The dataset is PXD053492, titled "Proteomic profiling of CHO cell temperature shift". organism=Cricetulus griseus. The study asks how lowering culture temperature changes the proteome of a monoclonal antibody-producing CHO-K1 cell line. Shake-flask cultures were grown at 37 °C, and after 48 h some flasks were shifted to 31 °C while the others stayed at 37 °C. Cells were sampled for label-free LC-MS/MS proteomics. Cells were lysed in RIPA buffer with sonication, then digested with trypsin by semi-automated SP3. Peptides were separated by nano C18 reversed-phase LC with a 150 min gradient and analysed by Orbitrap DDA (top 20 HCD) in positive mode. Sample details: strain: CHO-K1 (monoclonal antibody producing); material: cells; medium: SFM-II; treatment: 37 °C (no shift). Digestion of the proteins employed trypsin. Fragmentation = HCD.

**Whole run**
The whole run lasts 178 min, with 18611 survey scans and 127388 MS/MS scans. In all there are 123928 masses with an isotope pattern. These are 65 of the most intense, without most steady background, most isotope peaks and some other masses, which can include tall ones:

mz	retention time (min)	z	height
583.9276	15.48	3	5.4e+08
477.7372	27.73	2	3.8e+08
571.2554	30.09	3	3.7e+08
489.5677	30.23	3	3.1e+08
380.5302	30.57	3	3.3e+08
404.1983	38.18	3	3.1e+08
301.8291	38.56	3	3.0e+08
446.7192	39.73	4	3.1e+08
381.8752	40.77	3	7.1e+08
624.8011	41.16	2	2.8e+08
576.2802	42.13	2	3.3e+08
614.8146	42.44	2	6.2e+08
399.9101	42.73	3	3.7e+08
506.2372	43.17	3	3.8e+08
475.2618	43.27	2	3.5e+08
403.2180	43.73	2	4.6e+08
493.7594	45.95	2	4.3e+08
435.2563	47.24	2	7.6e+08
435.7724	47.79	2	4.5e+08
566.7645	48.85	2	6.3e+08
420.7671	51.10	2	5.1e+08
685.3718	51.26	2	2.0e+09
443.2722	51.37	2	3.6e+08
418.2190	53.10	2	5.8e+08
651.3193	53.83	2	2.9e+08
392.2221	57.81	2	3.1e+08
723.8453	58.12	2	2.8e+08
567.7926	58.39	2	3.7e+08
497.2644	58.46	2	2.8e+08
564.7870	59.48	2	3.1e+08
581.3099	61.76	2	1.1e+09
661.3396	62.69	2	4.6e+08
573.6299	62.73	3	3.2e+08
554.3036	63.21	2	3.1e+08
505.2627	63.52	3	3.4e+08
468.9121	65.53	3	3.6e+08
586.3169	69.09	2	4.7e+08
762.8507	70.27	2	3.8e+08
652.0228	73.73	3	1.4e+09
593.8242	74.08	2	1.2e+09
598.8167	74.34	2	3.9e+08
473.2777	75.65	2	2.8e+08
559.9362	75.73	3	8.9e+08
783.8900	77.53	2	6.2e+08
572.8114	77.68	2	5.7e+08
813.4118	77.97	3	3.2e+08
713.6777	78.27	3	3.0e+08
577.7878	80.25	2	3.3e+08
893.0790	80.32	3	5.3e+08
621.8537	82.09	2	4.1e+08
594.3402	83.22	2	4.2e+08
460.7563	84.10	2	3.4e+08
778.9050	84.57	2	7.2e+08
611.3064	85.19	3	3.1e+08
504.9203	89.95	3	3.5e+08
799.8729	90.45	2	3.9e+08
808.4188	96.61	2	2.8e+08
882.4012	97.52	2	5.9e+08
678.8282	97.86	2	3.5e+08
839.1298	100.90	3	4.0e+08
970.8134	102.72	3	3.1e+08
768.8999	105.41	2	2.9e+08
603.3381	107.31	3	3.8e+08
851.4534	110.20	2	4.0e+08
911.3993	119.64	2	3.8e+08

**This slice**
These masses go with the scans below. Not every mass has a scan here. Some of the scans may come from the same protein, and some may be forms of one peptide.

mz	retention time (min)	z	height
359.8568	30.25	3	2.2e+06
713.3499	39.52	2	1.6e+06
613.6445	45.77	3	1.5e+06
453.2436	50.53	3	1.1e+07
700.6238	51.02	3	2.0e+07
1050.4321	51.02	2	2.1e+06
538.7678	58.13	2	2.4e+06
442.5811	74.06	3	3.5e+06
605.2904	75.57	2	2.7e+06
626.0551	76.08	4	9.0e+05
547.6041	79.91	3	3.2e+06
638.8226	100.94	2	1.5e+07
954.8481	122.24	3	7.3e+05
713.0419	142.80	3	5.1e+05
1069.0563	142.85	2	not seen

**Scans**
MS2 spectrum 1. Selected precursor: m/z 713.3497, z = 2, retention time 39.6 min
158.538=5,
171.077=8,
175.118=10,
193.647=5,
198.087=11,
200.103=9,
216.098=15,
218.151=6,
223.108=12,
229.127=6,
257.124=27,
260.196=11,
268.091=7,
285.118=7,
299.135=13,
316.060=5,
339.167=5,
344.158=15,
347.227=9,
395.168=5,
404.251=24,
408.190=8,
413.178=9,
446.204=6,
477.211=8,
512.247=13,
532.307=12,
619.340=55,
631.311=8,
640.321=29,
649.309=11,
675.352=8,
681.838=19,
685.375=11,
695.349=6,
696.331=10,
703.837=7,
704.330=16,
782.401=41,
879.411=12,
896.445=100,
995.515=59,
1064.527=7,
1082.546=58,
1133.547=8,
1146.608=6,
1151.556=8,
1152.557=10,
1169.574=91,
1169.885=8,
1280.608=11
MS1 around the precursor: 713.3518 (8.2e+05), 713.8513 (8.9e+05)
Annotation: 896.445 -> y8, 1169.574 -> y11, 995.515 -> y9, 1082.546 -> y10, 619.340 -> y6, 782.401 -> y7, 640.321 -> y12-H2O(2+), 257.124 -> b3, 404.251 -> y4, 344.158 -> b4, 216.098 -> int QS, 512.247 -> b6-H2O, 532.307 -> y5, 879.411 -> y8-NH3, 198.087 -> int QS-H2O, 1280.608 -> y12-NH3, 260.196 -> y2, 1152.557 -> y11-NH3, 200.103 -> int AQ, 347.227 -> y3, 413.178 -> b5-H2O, 1151.556 -> y11-H2O, 1064.527 -> y10-H2O, 229.127 -> a3
Candidates, best first:
#1 GAQSSVNYSQGSLK, almost certain
From: Crystallin zeta like 2 (LOC100752419, A0A8C2QFB0)

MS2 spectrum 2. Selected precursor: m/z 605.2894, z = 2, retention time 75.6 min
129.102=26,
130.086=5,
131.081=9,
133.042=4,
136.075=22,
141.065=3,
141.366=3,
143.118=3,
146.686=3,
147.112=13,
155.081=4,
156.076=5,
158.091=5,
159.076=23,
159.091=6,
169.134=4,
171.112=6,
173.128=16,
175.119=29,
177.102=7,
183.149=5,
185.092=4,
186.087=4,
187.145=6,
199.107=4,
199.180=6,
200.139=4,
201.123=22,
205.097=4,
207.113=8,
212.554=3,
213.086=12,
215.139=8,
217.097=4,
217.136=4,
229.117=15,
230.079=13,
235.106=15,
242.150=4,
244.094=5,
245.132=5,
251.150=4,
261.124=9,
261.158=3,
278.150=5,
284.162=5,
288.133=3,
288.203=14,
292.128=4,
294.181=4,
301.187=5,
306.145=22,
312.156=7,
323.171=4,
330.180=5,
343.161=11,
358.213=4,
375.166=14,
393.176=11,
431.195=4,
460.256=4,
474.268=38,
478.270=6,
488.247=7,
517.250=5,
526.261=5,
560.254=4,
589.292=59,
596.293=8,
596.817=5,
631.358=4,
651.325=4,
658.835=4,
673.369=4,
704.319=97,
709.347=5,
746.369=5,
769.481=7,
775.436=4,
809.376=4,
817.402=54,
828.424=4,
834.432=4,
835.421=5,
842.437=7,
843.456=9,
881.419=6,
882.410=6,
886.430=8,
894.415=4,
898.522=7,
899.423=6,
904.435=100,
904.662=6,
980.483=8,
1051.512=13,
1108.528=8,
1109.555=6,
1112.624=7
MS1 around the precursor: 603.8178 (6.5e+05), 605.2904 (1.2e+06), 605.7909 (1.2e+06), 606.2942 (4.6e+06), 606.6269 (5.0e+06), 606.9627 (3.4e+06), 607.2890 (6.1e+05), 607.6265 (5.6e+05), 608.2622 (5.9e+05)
Annotation: 904.435 -> y8, 704.319 -> y6, 589.292 -> y5, 817.402 -> y7, 474.268 -> y4, 175.119 -> y1, 159.076 -> b2, 201.123 -> int SL, 306.145 -> b3, 173.128 -> int SL-CO, 235.106 -> int FS, 229.117 -> int LD, 375.166 -> b4-H2O, 288.203 -> y2, 1051.512 -> y9, 393.176 -> b4, 131.081 -> a2, 207.113 -> int FS-CO, 1108.528 -> y10, 886.430 -> y8-H2O, 177.102 -> int GF-CO, 488.247 -> b5-H2O, 526.261 -> y9(2+), 278.150 -> a3, 517.250 -> y9-H2O(2+), 158.091 -> y1-NH3, 205.097 -> int GF, 292.128 -> int GFS, 217.097 -> int FS-H2O, 288.133 -> b3-H2O, 141.065 -> b2-H2O
Candidates, best first:
#1 TGFSLDN[Deamidated]GELR, almost certain
From: NSFL1 cofactor p47 (Nsfl1c, G3H6Y6)

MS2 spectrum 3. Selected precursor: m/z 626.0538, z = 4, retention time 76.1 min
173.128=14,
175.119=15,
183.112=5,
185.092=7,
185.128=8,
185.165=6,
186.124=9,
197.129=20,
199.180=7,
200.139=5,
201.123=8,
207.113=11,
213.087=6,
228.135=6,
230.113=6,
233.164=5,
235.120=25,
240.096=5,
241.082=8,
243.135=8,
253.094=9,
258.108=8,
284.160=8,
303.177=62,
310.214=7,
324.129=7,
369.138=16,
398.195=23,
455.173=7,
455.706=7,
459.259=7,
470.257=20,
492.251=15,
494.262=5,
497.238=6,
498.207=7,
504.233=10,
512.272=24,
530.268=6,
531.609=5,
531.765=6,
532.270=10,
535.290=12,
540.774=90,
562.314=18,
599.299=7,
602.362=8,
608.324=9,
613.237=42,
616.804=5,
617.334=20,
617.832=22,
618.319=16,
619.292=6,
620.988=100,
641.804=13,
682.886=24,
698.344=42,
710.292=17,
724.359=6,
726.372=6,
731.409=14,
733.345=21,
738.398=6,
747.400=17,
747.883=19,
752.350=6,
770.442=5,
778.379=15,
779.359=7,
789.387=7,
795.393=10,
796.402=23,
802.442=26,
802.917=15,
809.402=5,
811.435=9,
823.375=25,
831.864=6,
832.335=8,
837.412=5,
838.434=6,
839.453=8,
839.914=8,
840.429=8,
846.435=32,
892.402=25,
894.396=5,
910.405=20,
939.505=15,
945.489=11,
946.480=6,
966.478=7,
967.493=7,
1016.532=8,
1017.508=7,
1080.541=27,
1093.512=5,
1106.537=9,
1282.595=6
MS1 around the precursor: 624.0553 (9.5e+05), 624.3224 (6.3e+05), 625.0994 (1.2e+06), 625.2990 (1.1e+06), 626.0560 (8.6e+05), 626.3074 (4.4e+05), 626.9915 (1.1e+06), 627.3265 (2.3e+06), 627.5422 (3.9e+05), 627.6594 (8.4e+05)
Annotation: 540.774 -> y9(2+), 303.177 -> y2, 698.344 -> y12(2+), 613.237 -> b6, 846.435 -> y7, 1080.541 -> y9, 823.375 -> b8, 235.120 -> int PH, 892.402 -> b9-H2O, 512.272 -> int PVLSD, 796.402 -> y14(2+), 733.345 -> y6, 910.405 -> b9, 197.129 -> int PV, 747.883 -> y13(2+), 710.292 -> b7, 618.319 -> y5, 492.251 -> y8(2+), 175.119 -> y1, 173.128 -> int IS-CO, 641.804 -> y11(2+), 504.233 -> b10(2+), 1106.537 -> b11, 253.094 -> int HD, 284.160 -> int SPV, 201.123 -> int IS, 839.914 -> y15(2+), 324.129 -> int AHD, 455.173 -> int MAHD, 455.706 -> b9(2+), 498.207 -> b5, 310.214 -> int PVL, 185.092 -> int SP, 1282.595 -> y11, 531.765 -> y9-H2O(2+), 213.087 -> int DP, 183.112 -> int IS-H2O
Candidates, best first:
#1 SAMAHDPISPVLSDPHLDTVDQR, almost certain
From: Glycosaminoglycan xylosylkinase-like protein (H671_5g13842, A0A061I128)

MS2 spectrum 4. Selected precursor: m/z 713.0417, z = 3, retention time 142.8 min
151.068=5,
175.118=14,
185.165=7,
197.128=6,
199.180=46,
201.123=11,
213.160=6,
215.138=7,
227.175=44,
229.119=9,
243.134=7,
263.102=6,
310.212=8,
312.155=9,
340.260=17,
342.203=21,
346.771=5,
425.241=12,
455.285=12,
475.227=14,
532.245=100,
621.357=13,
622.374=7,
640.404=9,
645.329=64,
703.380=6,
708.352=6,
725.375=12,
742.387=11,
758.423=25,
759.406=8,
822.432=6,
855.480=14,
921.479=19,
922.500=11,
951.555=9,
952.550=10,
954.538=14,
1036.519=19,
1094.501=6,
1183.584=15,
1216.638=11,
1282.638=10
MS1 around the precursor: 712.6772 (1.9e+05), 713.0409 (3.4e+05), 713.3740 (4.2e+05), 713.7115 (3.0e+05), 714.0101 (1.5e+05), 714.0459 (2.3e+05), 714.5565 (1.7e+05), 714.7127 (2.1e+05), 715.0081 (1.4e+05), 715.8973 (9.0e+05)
Annotation: 532.245 -> y5, 645.329 -> y6, 199.180 -> a2, 227.175 -> b2, 758.423 -> y7, 342.203 -> b3, 921.479 -> y8, 1036.519 -> y9, 1183.584 -> y10, 954.538 -> b9, 855.480 -> b8, 175.118 -> y1, 475.227 -> y4, 455.285 -> b4, 1216.638 -> b11, 201.123 -> int LD-CO, 1282.638 -> y11, 229.119 -> int LD, 263.102 -> int FD
Candidates, best first:
#1 LLDIIDTAVFDYLIGNADR, almost certain
From: Glycosaminoglycan xylosylkinase-like protein (H671_5g13842, A0A061I128)

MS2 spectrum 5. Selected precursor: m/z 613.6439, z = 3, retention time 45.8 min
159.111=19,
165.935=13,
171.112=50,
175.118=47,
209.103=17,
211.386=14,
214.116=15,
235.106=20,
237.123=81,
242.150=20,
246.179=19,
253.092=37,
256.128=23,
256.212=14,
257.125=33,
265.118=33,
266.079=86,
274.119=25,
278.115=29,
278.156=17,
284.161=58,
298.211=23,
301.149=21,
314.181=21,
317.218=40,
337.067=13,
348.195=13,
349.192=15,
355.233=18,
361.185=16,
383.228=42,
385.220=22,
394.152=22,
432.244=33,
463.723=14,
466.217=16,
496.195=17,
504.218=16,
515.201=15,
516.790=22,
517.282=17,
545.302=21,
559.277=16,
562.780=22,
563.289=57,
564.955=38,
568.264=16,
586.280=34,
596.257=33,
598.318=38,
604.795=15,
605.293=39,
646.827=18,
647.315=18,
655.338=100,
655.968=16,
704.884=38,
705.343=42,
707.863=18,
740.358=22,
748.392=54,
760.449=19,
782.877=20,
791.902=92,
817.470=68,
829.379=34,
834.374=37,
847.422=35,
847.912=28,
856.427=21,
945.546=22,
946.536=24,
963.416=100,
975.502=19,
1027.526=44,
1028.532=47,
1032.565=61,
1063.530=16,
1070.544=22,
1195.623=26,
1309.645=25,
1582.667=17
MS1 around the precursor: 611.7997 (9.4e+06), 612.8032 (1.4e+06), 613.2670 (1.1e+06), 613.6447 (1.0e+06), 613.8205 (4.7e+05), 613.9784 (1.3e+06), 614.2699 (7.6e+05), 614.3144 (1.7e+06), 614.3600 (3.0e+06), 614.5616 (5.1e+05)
Relative to scan 1, this peptide measures about 413.23 Da heavier. The peaks in common include that scan's b3. Moved by the same mass: scan 1's y3 to 760.449 (y7 here), y4 to 817.470 (y8 here), y5 to 945.546 (y9 here), y6 to 1032.565 (y10 here), y7 to 1195.623 (y11 here).
Annotation: 655.338 -> y12(2+), 791.902 -> y15(2+), 817.470 -> y8, 1032.565 -> y10, 748.392 -> y14(2+), 317.218 -> y3, 704.884 -> y13(2+), 598.318 -> y11(2+), 847.422 -> y16-NH3(2+), 432.244 -> y4, 257.125 -> b3, 1195.623 -> y11, 516.790 -> y10(2+), 945.546 -> y9, 301.149 -> int SVN, 159.111 -> y3(2+), 246.179 -> y2, 760.449 -> y7, 646.827 -> y12-NH3(2+)
Candidates, best first:
#1 GAQSSVNYSQGSLKDAVK, almost certain
From: Crystallin zeta like 2 (LOC100752419, A0A8C2QFB0)
Looks chimeric with: TYEEC[Carbamidomethyl]ALEGR, 2+, precursor 614.27. Ions: 175.118 -> y1, 265.118 -> b2, 361.185 -> y3, 545.302 -> y5, 834.374 -> y7, 963.416 -> y8

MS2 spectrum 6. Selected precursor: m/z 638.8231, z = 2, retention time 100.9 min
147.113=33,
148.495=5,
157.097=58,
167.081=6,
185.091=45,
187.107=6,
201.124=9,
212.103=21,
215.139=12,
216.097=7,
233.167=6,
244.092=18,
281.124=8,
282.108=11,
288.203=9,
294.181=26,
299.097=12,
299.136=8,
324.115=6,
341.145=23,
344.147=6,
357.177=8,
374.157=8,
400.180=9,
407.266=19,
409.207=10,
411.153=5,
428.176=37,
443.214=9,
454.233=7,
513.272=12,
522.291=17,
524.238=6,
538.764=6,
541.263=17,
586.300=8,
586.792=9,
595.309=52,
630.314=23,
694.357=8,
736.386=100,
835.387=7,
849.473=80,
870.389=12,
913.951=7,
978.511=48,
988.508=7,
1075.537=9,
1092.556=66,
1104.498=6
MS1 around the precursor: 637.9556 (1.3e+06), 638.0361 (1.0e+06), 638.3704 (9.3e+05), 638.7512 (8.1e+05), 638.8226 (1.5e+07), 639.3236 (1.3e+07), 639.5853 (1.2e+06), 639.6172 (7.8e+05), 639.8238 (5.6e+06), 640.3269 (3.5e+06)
Annotation: 736.386 -> y6, 849.473 -> y7, 1092.556 -> y9, 157.097 -> a2, 595.309 -> y10(2+), 978.511 -> y8, 185.091 -> b2, 428.176 -> b4, 147.113 -> y1, 294.181 -> y2, 630.314 -> prec-NH3(2+), 341.145 -> int PNE, 212.103 -> int PN, 407.266 -> y3, 244.092 -> int NE, 522.291 -> y4, 541.263 -> b5, 870.389 -> b8, 282.108 -> b3-NH3, 443.214 -> int LVDD, 586.792 -> y10-NH3(2+), 1075.537 -> y9-NH3, 400.180 -> a4, 281.124 -> b3-H2O, 357.177 -> int NEL, 586.300 -> y10-H2O(2+), 299.136 -> b3, 216.097 -> int NE-CO, 454.233 -> int PNEL, 524.238 -> b5-NH3, 167.081 -> b2-H2O, 344.147 -> int DDL, 411.153 -> b4-NH3
Candidates, best first:
#1 SPNELVDDLFK, almost certain
From: NSFL1 cofactor p47 (Nsfl1c, G3H6Y6)

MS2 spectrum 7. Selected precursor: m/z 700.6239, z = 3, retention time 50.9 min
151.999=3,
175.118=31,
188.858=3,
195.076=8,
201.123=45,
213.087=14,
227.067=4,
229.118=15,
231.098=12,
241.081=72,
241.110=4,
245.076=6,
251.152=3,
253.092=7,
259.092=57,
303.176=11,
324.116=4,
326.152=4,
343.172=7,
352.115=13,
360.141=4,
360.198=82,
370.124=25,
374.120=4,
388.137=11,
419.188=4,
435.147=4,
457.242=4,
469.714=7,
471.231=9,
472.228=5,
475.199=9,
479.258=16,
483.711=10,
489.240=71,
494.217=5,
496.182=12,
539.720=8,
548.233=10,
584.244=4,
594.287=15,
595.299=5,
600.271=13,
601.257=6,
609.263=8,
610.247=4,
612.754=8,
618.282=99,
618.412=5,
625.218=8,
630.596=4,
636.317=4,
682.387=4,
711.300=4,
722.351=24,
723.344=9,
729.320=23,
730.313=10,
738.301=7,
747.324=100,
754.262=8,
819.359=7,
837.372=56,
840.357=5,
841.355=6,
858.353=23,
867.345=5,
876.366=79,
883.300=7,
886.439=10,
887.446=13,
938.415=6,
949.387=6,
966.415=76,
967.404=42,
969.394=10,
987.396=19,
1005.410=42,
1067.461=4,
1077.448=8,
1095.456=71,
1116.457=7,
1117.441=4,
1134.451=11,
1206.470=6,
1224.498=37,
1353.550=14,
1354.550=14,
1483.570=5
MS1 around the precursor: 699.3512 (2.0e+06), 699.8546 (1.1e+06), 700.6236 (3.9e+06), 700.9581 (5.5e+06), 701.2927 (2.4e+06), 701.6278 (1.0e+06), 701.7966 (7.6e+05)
Annotation: 747.324 -> y6, 618.282 -> y5, 360.198 -> y3, 876.366 -> y7, 966.415 -> b8, 241.081 -> int EE-H2O, 489.240 -> y4, 1095.456 -> b9, 259.092 -> int EE, 837.372 -> b7, 201.123 -> a2, 1005.410 -> y8, 1224.498 -> b10, 175.118 -> y1, 370.124 -> int EEE-H2O, 722.351 -> b6, 858.353 -> y7-H2O, 729.320 -> y6-H2O, 987.396 -> y8-H2O, 479.258 -> b4, 229.118 -> b2, 594.287 -> b5, 1354.550 -> b11 isotope, 1353.550 -> b11, 600.271 -> y5-H2O, 231.098 -> int EE-CO, 303.176 -> y2, 1134.451 -> y9, 388.137 -> int EEE, 548.233 -> b9(2+), 483.711 -> b8(2+), 475.199 -> b8-NH3(2+), 471.231 -> y4-H2O, 539.720 -> b9-NH3(2+), 612.754 -> b10(2+), 1077.448 -> b9-H2O, 343.172 -> y3-NH3, 253.092 -> int HD, 819.359 -> b7-H2O, 601.257 -> y5-NH3, 949.387 -> b8-NH3, 245.076 -> int DE, 938.415 -> a8, 374.120 -> int DEE, 1067.461 -> a9, 419.188 -> b7(2+), 227.067 -> int DE-H2O, 251.152 -> int IH
Candidates, best first:
#1 DLIHDQDEEEEEEEGQR, almost certain
From: NSFL1 cofactor p47 (Nsfl1c, G3H6Y6)

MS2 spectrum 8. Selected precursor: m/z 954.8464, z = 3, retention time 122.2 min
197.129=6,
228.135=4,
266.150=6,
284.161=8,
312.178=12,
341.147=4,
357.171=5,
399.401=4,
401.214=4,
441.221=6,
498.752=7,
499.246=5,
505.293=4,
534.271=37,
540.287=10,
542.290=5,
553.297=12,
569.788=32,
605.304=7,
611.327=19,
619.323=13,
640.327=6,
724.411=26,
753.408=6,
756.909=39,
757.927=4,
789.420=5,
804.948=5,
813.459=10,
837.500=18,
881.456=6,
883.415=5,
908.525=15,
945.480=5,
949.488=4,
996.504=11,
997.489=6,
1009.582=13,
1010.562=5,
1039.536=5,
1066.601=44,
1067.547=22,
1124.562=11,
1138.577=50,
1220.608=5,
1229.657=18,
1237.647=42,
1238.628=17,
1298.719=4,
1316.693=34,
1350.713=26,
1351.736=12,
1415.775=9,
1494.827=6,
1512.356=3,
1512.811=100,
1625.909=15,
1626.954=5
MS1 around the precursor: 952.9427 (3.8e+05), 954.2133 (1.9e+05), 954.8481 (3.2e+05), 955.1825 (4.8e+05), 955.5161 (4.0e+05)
Annotation: 1512.811 -> y14, 1138.577 -> b11, 1066.601 -> y10, 1237.647 -> b12, 756.909 -> y14(2+), 1316.693 -> y12, 1350.713 -> b13, 724.411 -> y6, 1067.547 -> b10, 611.327 -> y5, 837.500 -> y7, 1229.657 -> y11, 1625.909 -> y15, 908.525 -> y8, 1009.582 -> y9, 553.297 -> b5, 312.178 -> y2, 996.504 -> b9, 540.287 -> y4, 813.459 -> y15(2+), 1415.775 -> y13, 284.161 -> int PVS, 441.221 -> y3, 197.129 -> int PV, 266.150 -> int PVS-H2O, 1494.827 -> y14-H2O, 640.327 -> b6, 881.456 -> b8, 753.408 -> b7, 804.948 -> y15-NH3(2+), 1220.608 -> b12-NH3, 1039.536 -> a10, 505.293 -> y9(2+), 341.147 -> int PEN
Candidates, best first:
#1 IPENVSLQDAAVLPVSYGTAILAVEHR, more likely than not
#2 PIENVSLQDAAVLPVSYGTAILAVEHR, less likely
Two adjacent residues could be the other way round.
From: Crystallin zeta like 2 (LOC100752419, A0A8C2QFB0), if the peptide is right

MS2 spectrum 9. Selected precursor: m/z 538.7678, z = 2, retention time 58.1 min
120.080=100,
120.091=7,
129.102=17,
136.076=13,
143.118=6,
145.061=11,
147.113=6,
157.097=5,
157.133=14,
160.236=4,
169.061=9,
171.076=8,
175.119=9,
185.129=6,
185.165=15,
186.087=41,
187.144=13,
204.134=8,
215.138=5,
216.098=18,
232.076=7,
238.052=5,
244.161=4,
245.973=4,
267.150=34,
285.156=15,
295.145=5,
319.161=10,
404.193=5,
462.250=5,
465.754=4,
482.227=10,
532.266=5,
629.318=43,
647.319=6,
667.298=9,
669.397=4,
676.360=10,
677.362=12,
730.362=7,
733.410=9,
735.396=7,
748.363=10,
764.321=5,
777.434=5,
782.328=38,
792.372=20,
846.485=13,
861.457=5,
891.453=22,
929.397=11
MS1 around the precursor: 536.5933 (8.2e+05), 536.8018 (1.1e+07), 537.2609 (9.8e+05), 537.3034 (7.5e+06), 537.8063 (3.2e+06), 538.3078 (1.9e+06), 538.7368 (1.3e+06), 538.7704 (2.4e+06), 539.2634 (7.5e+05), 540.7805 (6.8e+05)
Annotation: 629.318 -> y5, 186.087 -> b2, 267.150 -> b3-H2O, 891.453 -> y7, 792.372 -> y6, 285.156 -> b3, 136.076 -> immonium Y, 175.119 -> y1, 169.061 -> b2-NH3, 532.266 -> y4
Candidates, best first:
#1 GQVYPWGNR, almost certain
From: Inactive C-alpha-formylglycine-generating enzyme 2 (Sumf2, A0A9J7FWC9)
Looks chimeric with: FFDANYDGK, 2+, precursor 538.74. Ions: 147.113 -> y1, 204.134 -> y2, 295.145 -> b2, 319.161 -> y3, 482.227 -> y4, 782.328 -> y7, 929.397 -> y8

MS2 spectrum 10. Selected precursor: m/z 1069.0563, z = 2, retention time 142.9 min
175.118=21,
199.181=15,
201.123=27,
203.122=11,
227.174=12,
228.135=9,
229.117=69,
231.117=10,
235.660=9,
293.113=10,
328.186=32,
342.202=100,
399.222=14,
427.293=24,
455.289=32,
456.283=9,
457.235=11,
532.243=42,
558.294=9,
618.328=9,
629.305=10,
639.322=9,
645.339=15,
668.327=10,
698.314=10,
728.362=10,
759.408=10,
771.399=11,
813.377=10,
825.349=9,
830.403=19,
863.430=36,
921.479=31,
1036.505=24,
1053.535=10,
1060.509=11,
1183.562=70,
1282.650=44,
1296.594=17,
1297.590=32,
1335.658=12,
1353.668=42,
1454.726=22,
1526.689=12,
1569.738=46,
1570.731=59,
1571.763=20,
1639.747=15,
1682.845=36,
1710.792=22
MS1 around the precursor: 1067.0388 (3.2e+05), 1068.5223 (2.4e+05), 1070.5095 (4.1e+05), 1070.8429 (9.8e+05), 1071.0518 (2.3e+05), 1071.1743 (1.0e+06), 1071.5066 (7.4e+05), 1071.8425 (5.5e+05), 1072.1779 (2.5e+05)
Same neutral mass as scan 4, in a different charge state and at about the same time. The peaks in common include that scan's b4, y1, y5, y6, y8, y9, y10 and y11.
Annotation: 342.202 -> b3, 1183.562 -> y10, 229.117 -> int LD, 1570.731 -> y14 isotope, 1569.738 -> y14, 1282.650 -> y11, 1353.668 -> y12, 532.243 -> y5, 1682.845 -> y15, 455.289 -> b4, 921.479 -> y8, 201.123 -> int LD-CO, 427.293 -> a4, 1036.505 -> y9, 1454.726 -> y13, 175.118 -> y1, 645.339 -> y6, 199.181 -> a2, 1335.658 -> y12-H2O, 227.174 -> b2, 668.327 -> y12-H2O(2+)
Candidates, best first:
#1 LLDIIDTAVFDYLIGNADR, almost certain
From: Glycosaminoglycan xylosylkinase-like protein (H671_5g13842, A0A061I128)

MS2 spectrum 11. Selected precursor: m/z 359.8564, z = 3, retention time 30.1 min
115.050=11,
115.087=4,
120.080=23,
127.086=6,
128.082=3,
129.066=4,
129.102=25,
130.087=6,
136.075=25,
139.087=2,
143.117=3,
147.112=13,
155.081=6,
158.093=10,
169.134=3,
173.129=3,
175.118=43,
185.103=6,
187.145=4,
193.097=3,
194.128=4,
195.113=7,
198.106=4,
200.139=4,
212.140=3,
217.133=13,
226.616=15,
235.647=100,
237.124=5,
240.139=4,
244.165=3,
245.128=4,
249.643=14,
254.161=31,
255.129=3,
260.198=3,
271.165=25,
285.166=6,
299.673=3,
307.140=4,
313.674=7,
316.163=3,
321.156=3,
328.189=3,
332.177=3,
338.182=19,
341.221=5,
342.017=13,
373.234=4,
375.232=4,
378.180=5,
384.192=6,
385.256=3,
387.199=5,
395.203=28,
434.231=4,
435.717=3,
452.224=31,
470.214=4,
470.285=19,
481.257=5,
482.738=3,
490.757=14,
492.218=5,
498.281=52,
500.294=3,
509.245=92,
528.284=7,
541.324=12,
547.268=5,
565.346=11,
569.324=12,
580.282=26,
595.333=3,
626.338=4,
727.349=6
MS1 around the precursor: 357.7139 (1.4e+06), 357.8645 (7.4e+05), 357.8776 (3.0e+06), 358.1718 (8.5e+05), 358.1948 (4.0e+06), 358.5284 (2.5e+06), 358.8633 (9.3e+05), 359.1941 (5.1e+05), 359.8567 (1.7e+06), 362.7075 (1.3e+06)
Annotation: 509.245 -> y5, 498.281 -> b4, 175.118 -> y1, 452.224 -> y4, 254.161 -> b2, 395.203 -> y3, 580.282 -> y6, 136.075 -> immonium Y, 120.080 -> immonium F, 338.182 -> y2, 470.285 -> a4, 226.616 -> y4(2+), 249.643 -> b4(2+), 490.757 -> y9(2+), 217.133 -> int PF-CO, 569.324 -> b5, 541.324 -> a5, 115.050 -> int GG, 158.093 -> y1-NH3, 313.674 -> b6(2+), 285.166 -> b5(2+), 727.349 -> y7, 378.180 -> y3-NH3, 492.218 -> y5-NH3, 481.257 -> b4-NH3, 198.106 -> y3(2+), 245.128 -> int PF, 626.338 -> b6, 129.066 -> int AG, 321.156 -> y2-NH3, 316.163 -> int PFA, 255.129 -> y5(2+)
Candidates, best first:
#1 PRPFAGGGYR, almost certain
From: NSFL1 cofactor p47 (Nsfl1c, G3H6Y6)

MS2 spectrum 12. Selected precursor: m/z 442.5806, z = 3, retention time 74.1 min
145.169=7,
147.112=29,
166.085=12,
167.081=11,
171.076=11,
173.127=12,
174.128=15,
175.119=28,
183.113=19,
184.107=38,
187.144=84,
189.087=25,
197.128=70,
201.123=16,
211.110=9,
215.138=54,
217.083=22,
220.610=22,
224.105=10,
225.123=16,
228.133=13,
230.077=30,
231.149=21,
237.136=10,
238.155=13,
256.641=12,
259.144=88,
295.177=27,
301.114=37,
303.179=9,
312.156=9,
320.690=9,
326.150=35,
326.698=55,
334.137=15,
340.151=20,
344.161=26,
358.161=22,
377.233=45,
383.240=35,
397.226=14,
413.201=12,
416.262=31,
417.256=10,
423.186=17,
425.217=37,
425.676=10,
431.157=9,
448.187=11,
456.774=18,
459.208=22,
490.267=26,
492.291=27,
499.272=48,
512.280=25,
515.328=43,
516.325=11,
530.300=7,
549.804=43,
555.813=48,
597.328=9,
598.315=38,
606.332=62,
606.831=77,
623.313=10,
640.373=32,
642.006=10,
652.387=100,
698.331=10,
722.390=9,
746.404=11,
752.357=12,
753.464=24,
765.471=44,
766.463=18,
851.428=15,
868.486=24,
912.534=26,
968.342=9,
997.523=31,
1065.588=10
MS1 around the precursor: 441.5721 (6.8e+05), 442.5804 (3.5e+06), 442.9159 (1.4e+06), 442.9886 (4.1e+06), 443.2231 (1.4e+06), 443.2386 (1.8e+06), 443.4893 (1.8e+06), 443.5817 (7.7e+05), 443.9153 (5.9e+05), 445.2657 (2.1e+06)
Annotation: 652.387 -> y5, 606.831 -> y10(2+), 326.698 -> y5(2+), 765.471 -> y6, 549.804 -> y9(2+), 515.328 -> y4, 598.315 -> y10-NH3(2+), 301.114 -> int NDA, 383.240 -> y6(2+), 416.262 -> y3, 175.119 -> y1, 492.291 -> y8(2+), 912.534 -> y7, 512.280 -> b9(2+), 456.774 -> y7(2+), 334.137 -> int DAF, 228.133 -> b2, 211.110 -> b2-NH3, 303.179 -> y2
Candidates, best first:
#1 INDAFLHVIQR, almost certain
From: Crystallin zeta like 2 (LOC100752419, A0A8C2QFB0)
Looks chimeric with: ELDTVTLEDIKEHVK, 4+, precursor 442.99. Ions: 147.112 -> y1, 358.161 -> b3, 459.208 -> b4, 640.373 -> y5, 753.464 -> y6, 868.486 -> y7, 997.523 -> y8

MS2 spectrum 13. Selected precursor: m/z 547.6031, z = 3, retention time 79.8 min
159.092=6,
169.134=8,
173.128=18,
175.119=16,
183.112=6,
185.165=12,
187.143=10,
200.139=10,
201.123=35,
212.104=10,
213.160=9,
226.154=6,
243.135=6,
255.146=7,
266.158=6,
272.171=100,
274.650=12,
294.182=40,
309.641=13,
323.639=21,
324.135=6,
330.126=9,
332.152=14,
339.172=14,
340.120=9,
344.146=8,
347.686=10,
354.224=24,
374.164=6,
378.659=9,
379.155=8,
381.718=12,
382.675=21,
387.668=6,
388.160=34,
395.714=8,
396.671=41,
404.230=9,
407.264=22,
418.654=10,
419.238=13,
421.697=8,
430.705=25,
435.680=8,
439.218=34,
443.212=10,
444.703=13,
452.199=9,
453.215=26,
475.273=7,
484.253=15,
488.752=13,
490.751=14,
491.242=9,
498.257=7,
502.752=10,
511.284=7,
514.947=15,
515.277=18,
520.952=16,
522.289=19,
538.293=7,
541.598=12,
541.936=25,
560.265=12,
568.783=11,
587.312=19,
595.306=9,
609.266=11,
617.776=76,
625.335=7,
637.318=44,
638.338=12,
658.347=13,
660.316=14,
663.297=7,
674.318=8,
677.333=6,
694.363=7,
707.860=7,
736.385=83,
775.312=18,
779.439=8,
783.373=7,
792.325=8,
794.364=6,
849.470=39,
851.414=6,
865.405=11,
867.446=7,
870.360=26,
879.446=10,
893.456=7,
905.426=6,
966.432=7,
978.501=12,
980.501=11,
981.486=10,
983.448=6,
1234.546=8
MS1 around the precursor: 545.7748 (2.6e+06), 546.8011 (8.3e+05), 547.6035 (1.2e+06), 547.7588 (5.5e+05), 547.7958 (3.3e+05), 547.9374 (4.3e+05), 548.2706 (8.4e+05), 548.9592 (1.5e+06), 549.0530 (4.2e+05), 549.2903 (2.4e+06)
Against scan 6, the neutral mass is about 364.16 Da heavier. Shared peaks include that scan's y2, y3, y4, y6, y7, y8 and y10(2+). Shifted by that mass: that scan's b3 to 663.297 (b5 here), b5 to 905.426 (b7 here), b8 to 1234.546 (b10 here).
Annotation: 736.385 -> y6, 617.776 -> b10(2+), 637.318 -> y5, 396.671 -> b6(2+), 294.182 -> y2, 849.470 -> y7, 388.160 -> b6-NH3(2+), 453.215 -> b7(2+), 541.936 -> prec-NH3(3+), 354.224 -> b3-H3PO4, 407.264 -> y3, 323.639 -> b5-NH3(2+), 522.289 -> y4, 515.277 -> prec-H3PO4(3+) isotope, 775.312 -> b6-NH3, 514.947 -> prec-H3PO4(3+), 332.152 -> b5(2+), 444.703 -> b7-NH3(2+), 560.265 -> b9(2+), 978.501 -> y8, 185.165 -> int LV-CO, 541.598 -> prec-H2O(3+), 568.783 -> b10-H3PO4(2+), 609.266 -> b10-NH3(2+), 502.752 -> b8(2+), 347.686 -> b6-H3PO4(2+), 212.104 -> int PN, 443.212 -> int LVDD, 404.230 -> b7-H3PO4(2+), 452.199 -> b3, 595.306 -> y10(2+), 330.126 -> int VDD, 213.160 -> int LV, 1234.546 -> b10, 674.318 -> b11(2+), 344.146 -> int DDL, 663.297 -> b5, 694.363 -> b6-H3PO4, 625.335 -> b11-H3PO4(2+), 707.860 -> y12-H3PO4(2+), 387.668 -> b6-H2O(2+), 905.426 -> b7, 243.135 -> int EL
Candidates, best first:
#1 KRS[Phospho]PNELVDDLFK, almost certain
From: NSFL1 cofactor p47 (Nsfl1c, G3H6Y6)

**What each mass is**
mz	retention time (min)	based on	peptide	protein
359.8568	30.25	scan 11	PRPFAGGGYR	Nsfl1c
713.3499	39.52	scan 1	GAQSSVNYSQGSLK	Crystallin zeta like 2 (A0A8C2QFB0)
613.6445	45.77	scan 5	GAQSSVNYSQGSLKDAVK	Crystallin zeta like 2 (A0A8C2QFB0)
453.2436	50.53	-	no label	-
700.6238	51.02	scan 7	DLIHDQDEEEEEEEGQR	Nsfl1c
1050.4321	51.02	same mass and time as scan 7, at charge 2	DLIHDQDEEEEEEEGQR	Nsfl1c
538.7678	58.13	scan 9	GQVYPWGNR	Sumf2
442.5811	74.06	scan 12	INDAFLHVIQR	Crystallin zeta like 2 (A0A8C2QFB0)
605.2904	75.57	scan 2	TGFSLDN[Deamidated]GELR	Nsfl1c
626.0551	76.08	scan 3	SAMAHDPISPVLSDPHLDTVDQR	Glycosaminoglycan xylosylkinase-like protein (A0A061I128)
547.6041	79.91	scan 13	KRS[Phospho]PNELVDDLFK	Nsfl1c
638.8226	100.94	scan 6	SPNELVDDLFK	Nsfl1c
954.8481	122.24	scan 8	IPENVSLQDAAVLPVSYGTAILAVEHR (uncertain)	Crystallin zeta like 2 (A0A8C2QFB0), if the peptide is right
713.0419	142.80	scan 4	LLDIIDTAVFDYLIGNADR	Glycosaminoglycan xylosylkinase-like protein (A0A061I128)
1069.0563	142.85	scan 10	LLDIIDTAVFDYLIGNADR	Glycosaminoglycan xylosylkinase-like protein (A0A061I128)

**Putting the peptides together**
- Scans 1, 5 and 12: 3 peptides of Crystallin zeta like 2 (LOC100752419, A0A8C2QFB0). These scans cover residues 210-227 and 330-340 of its 351 residues. Scan 8 may belong here too.
- Scans 2, 6, 7, 11 and 13: 5 peptides of NSFL1 cofactor p47 (Nsfl1c, G3H6Y6). These scans cover residues 77-93, 114-126, 149-158 and 191-201 of its 372 residues.
- Scans 3, 4 and 10: 2 peptides of Glycosaminoglycan xylosylkinase-like protein (H671_5g13842, A0A061I128). These scans cover residues 309-327 and 393-415 of its 446 residues.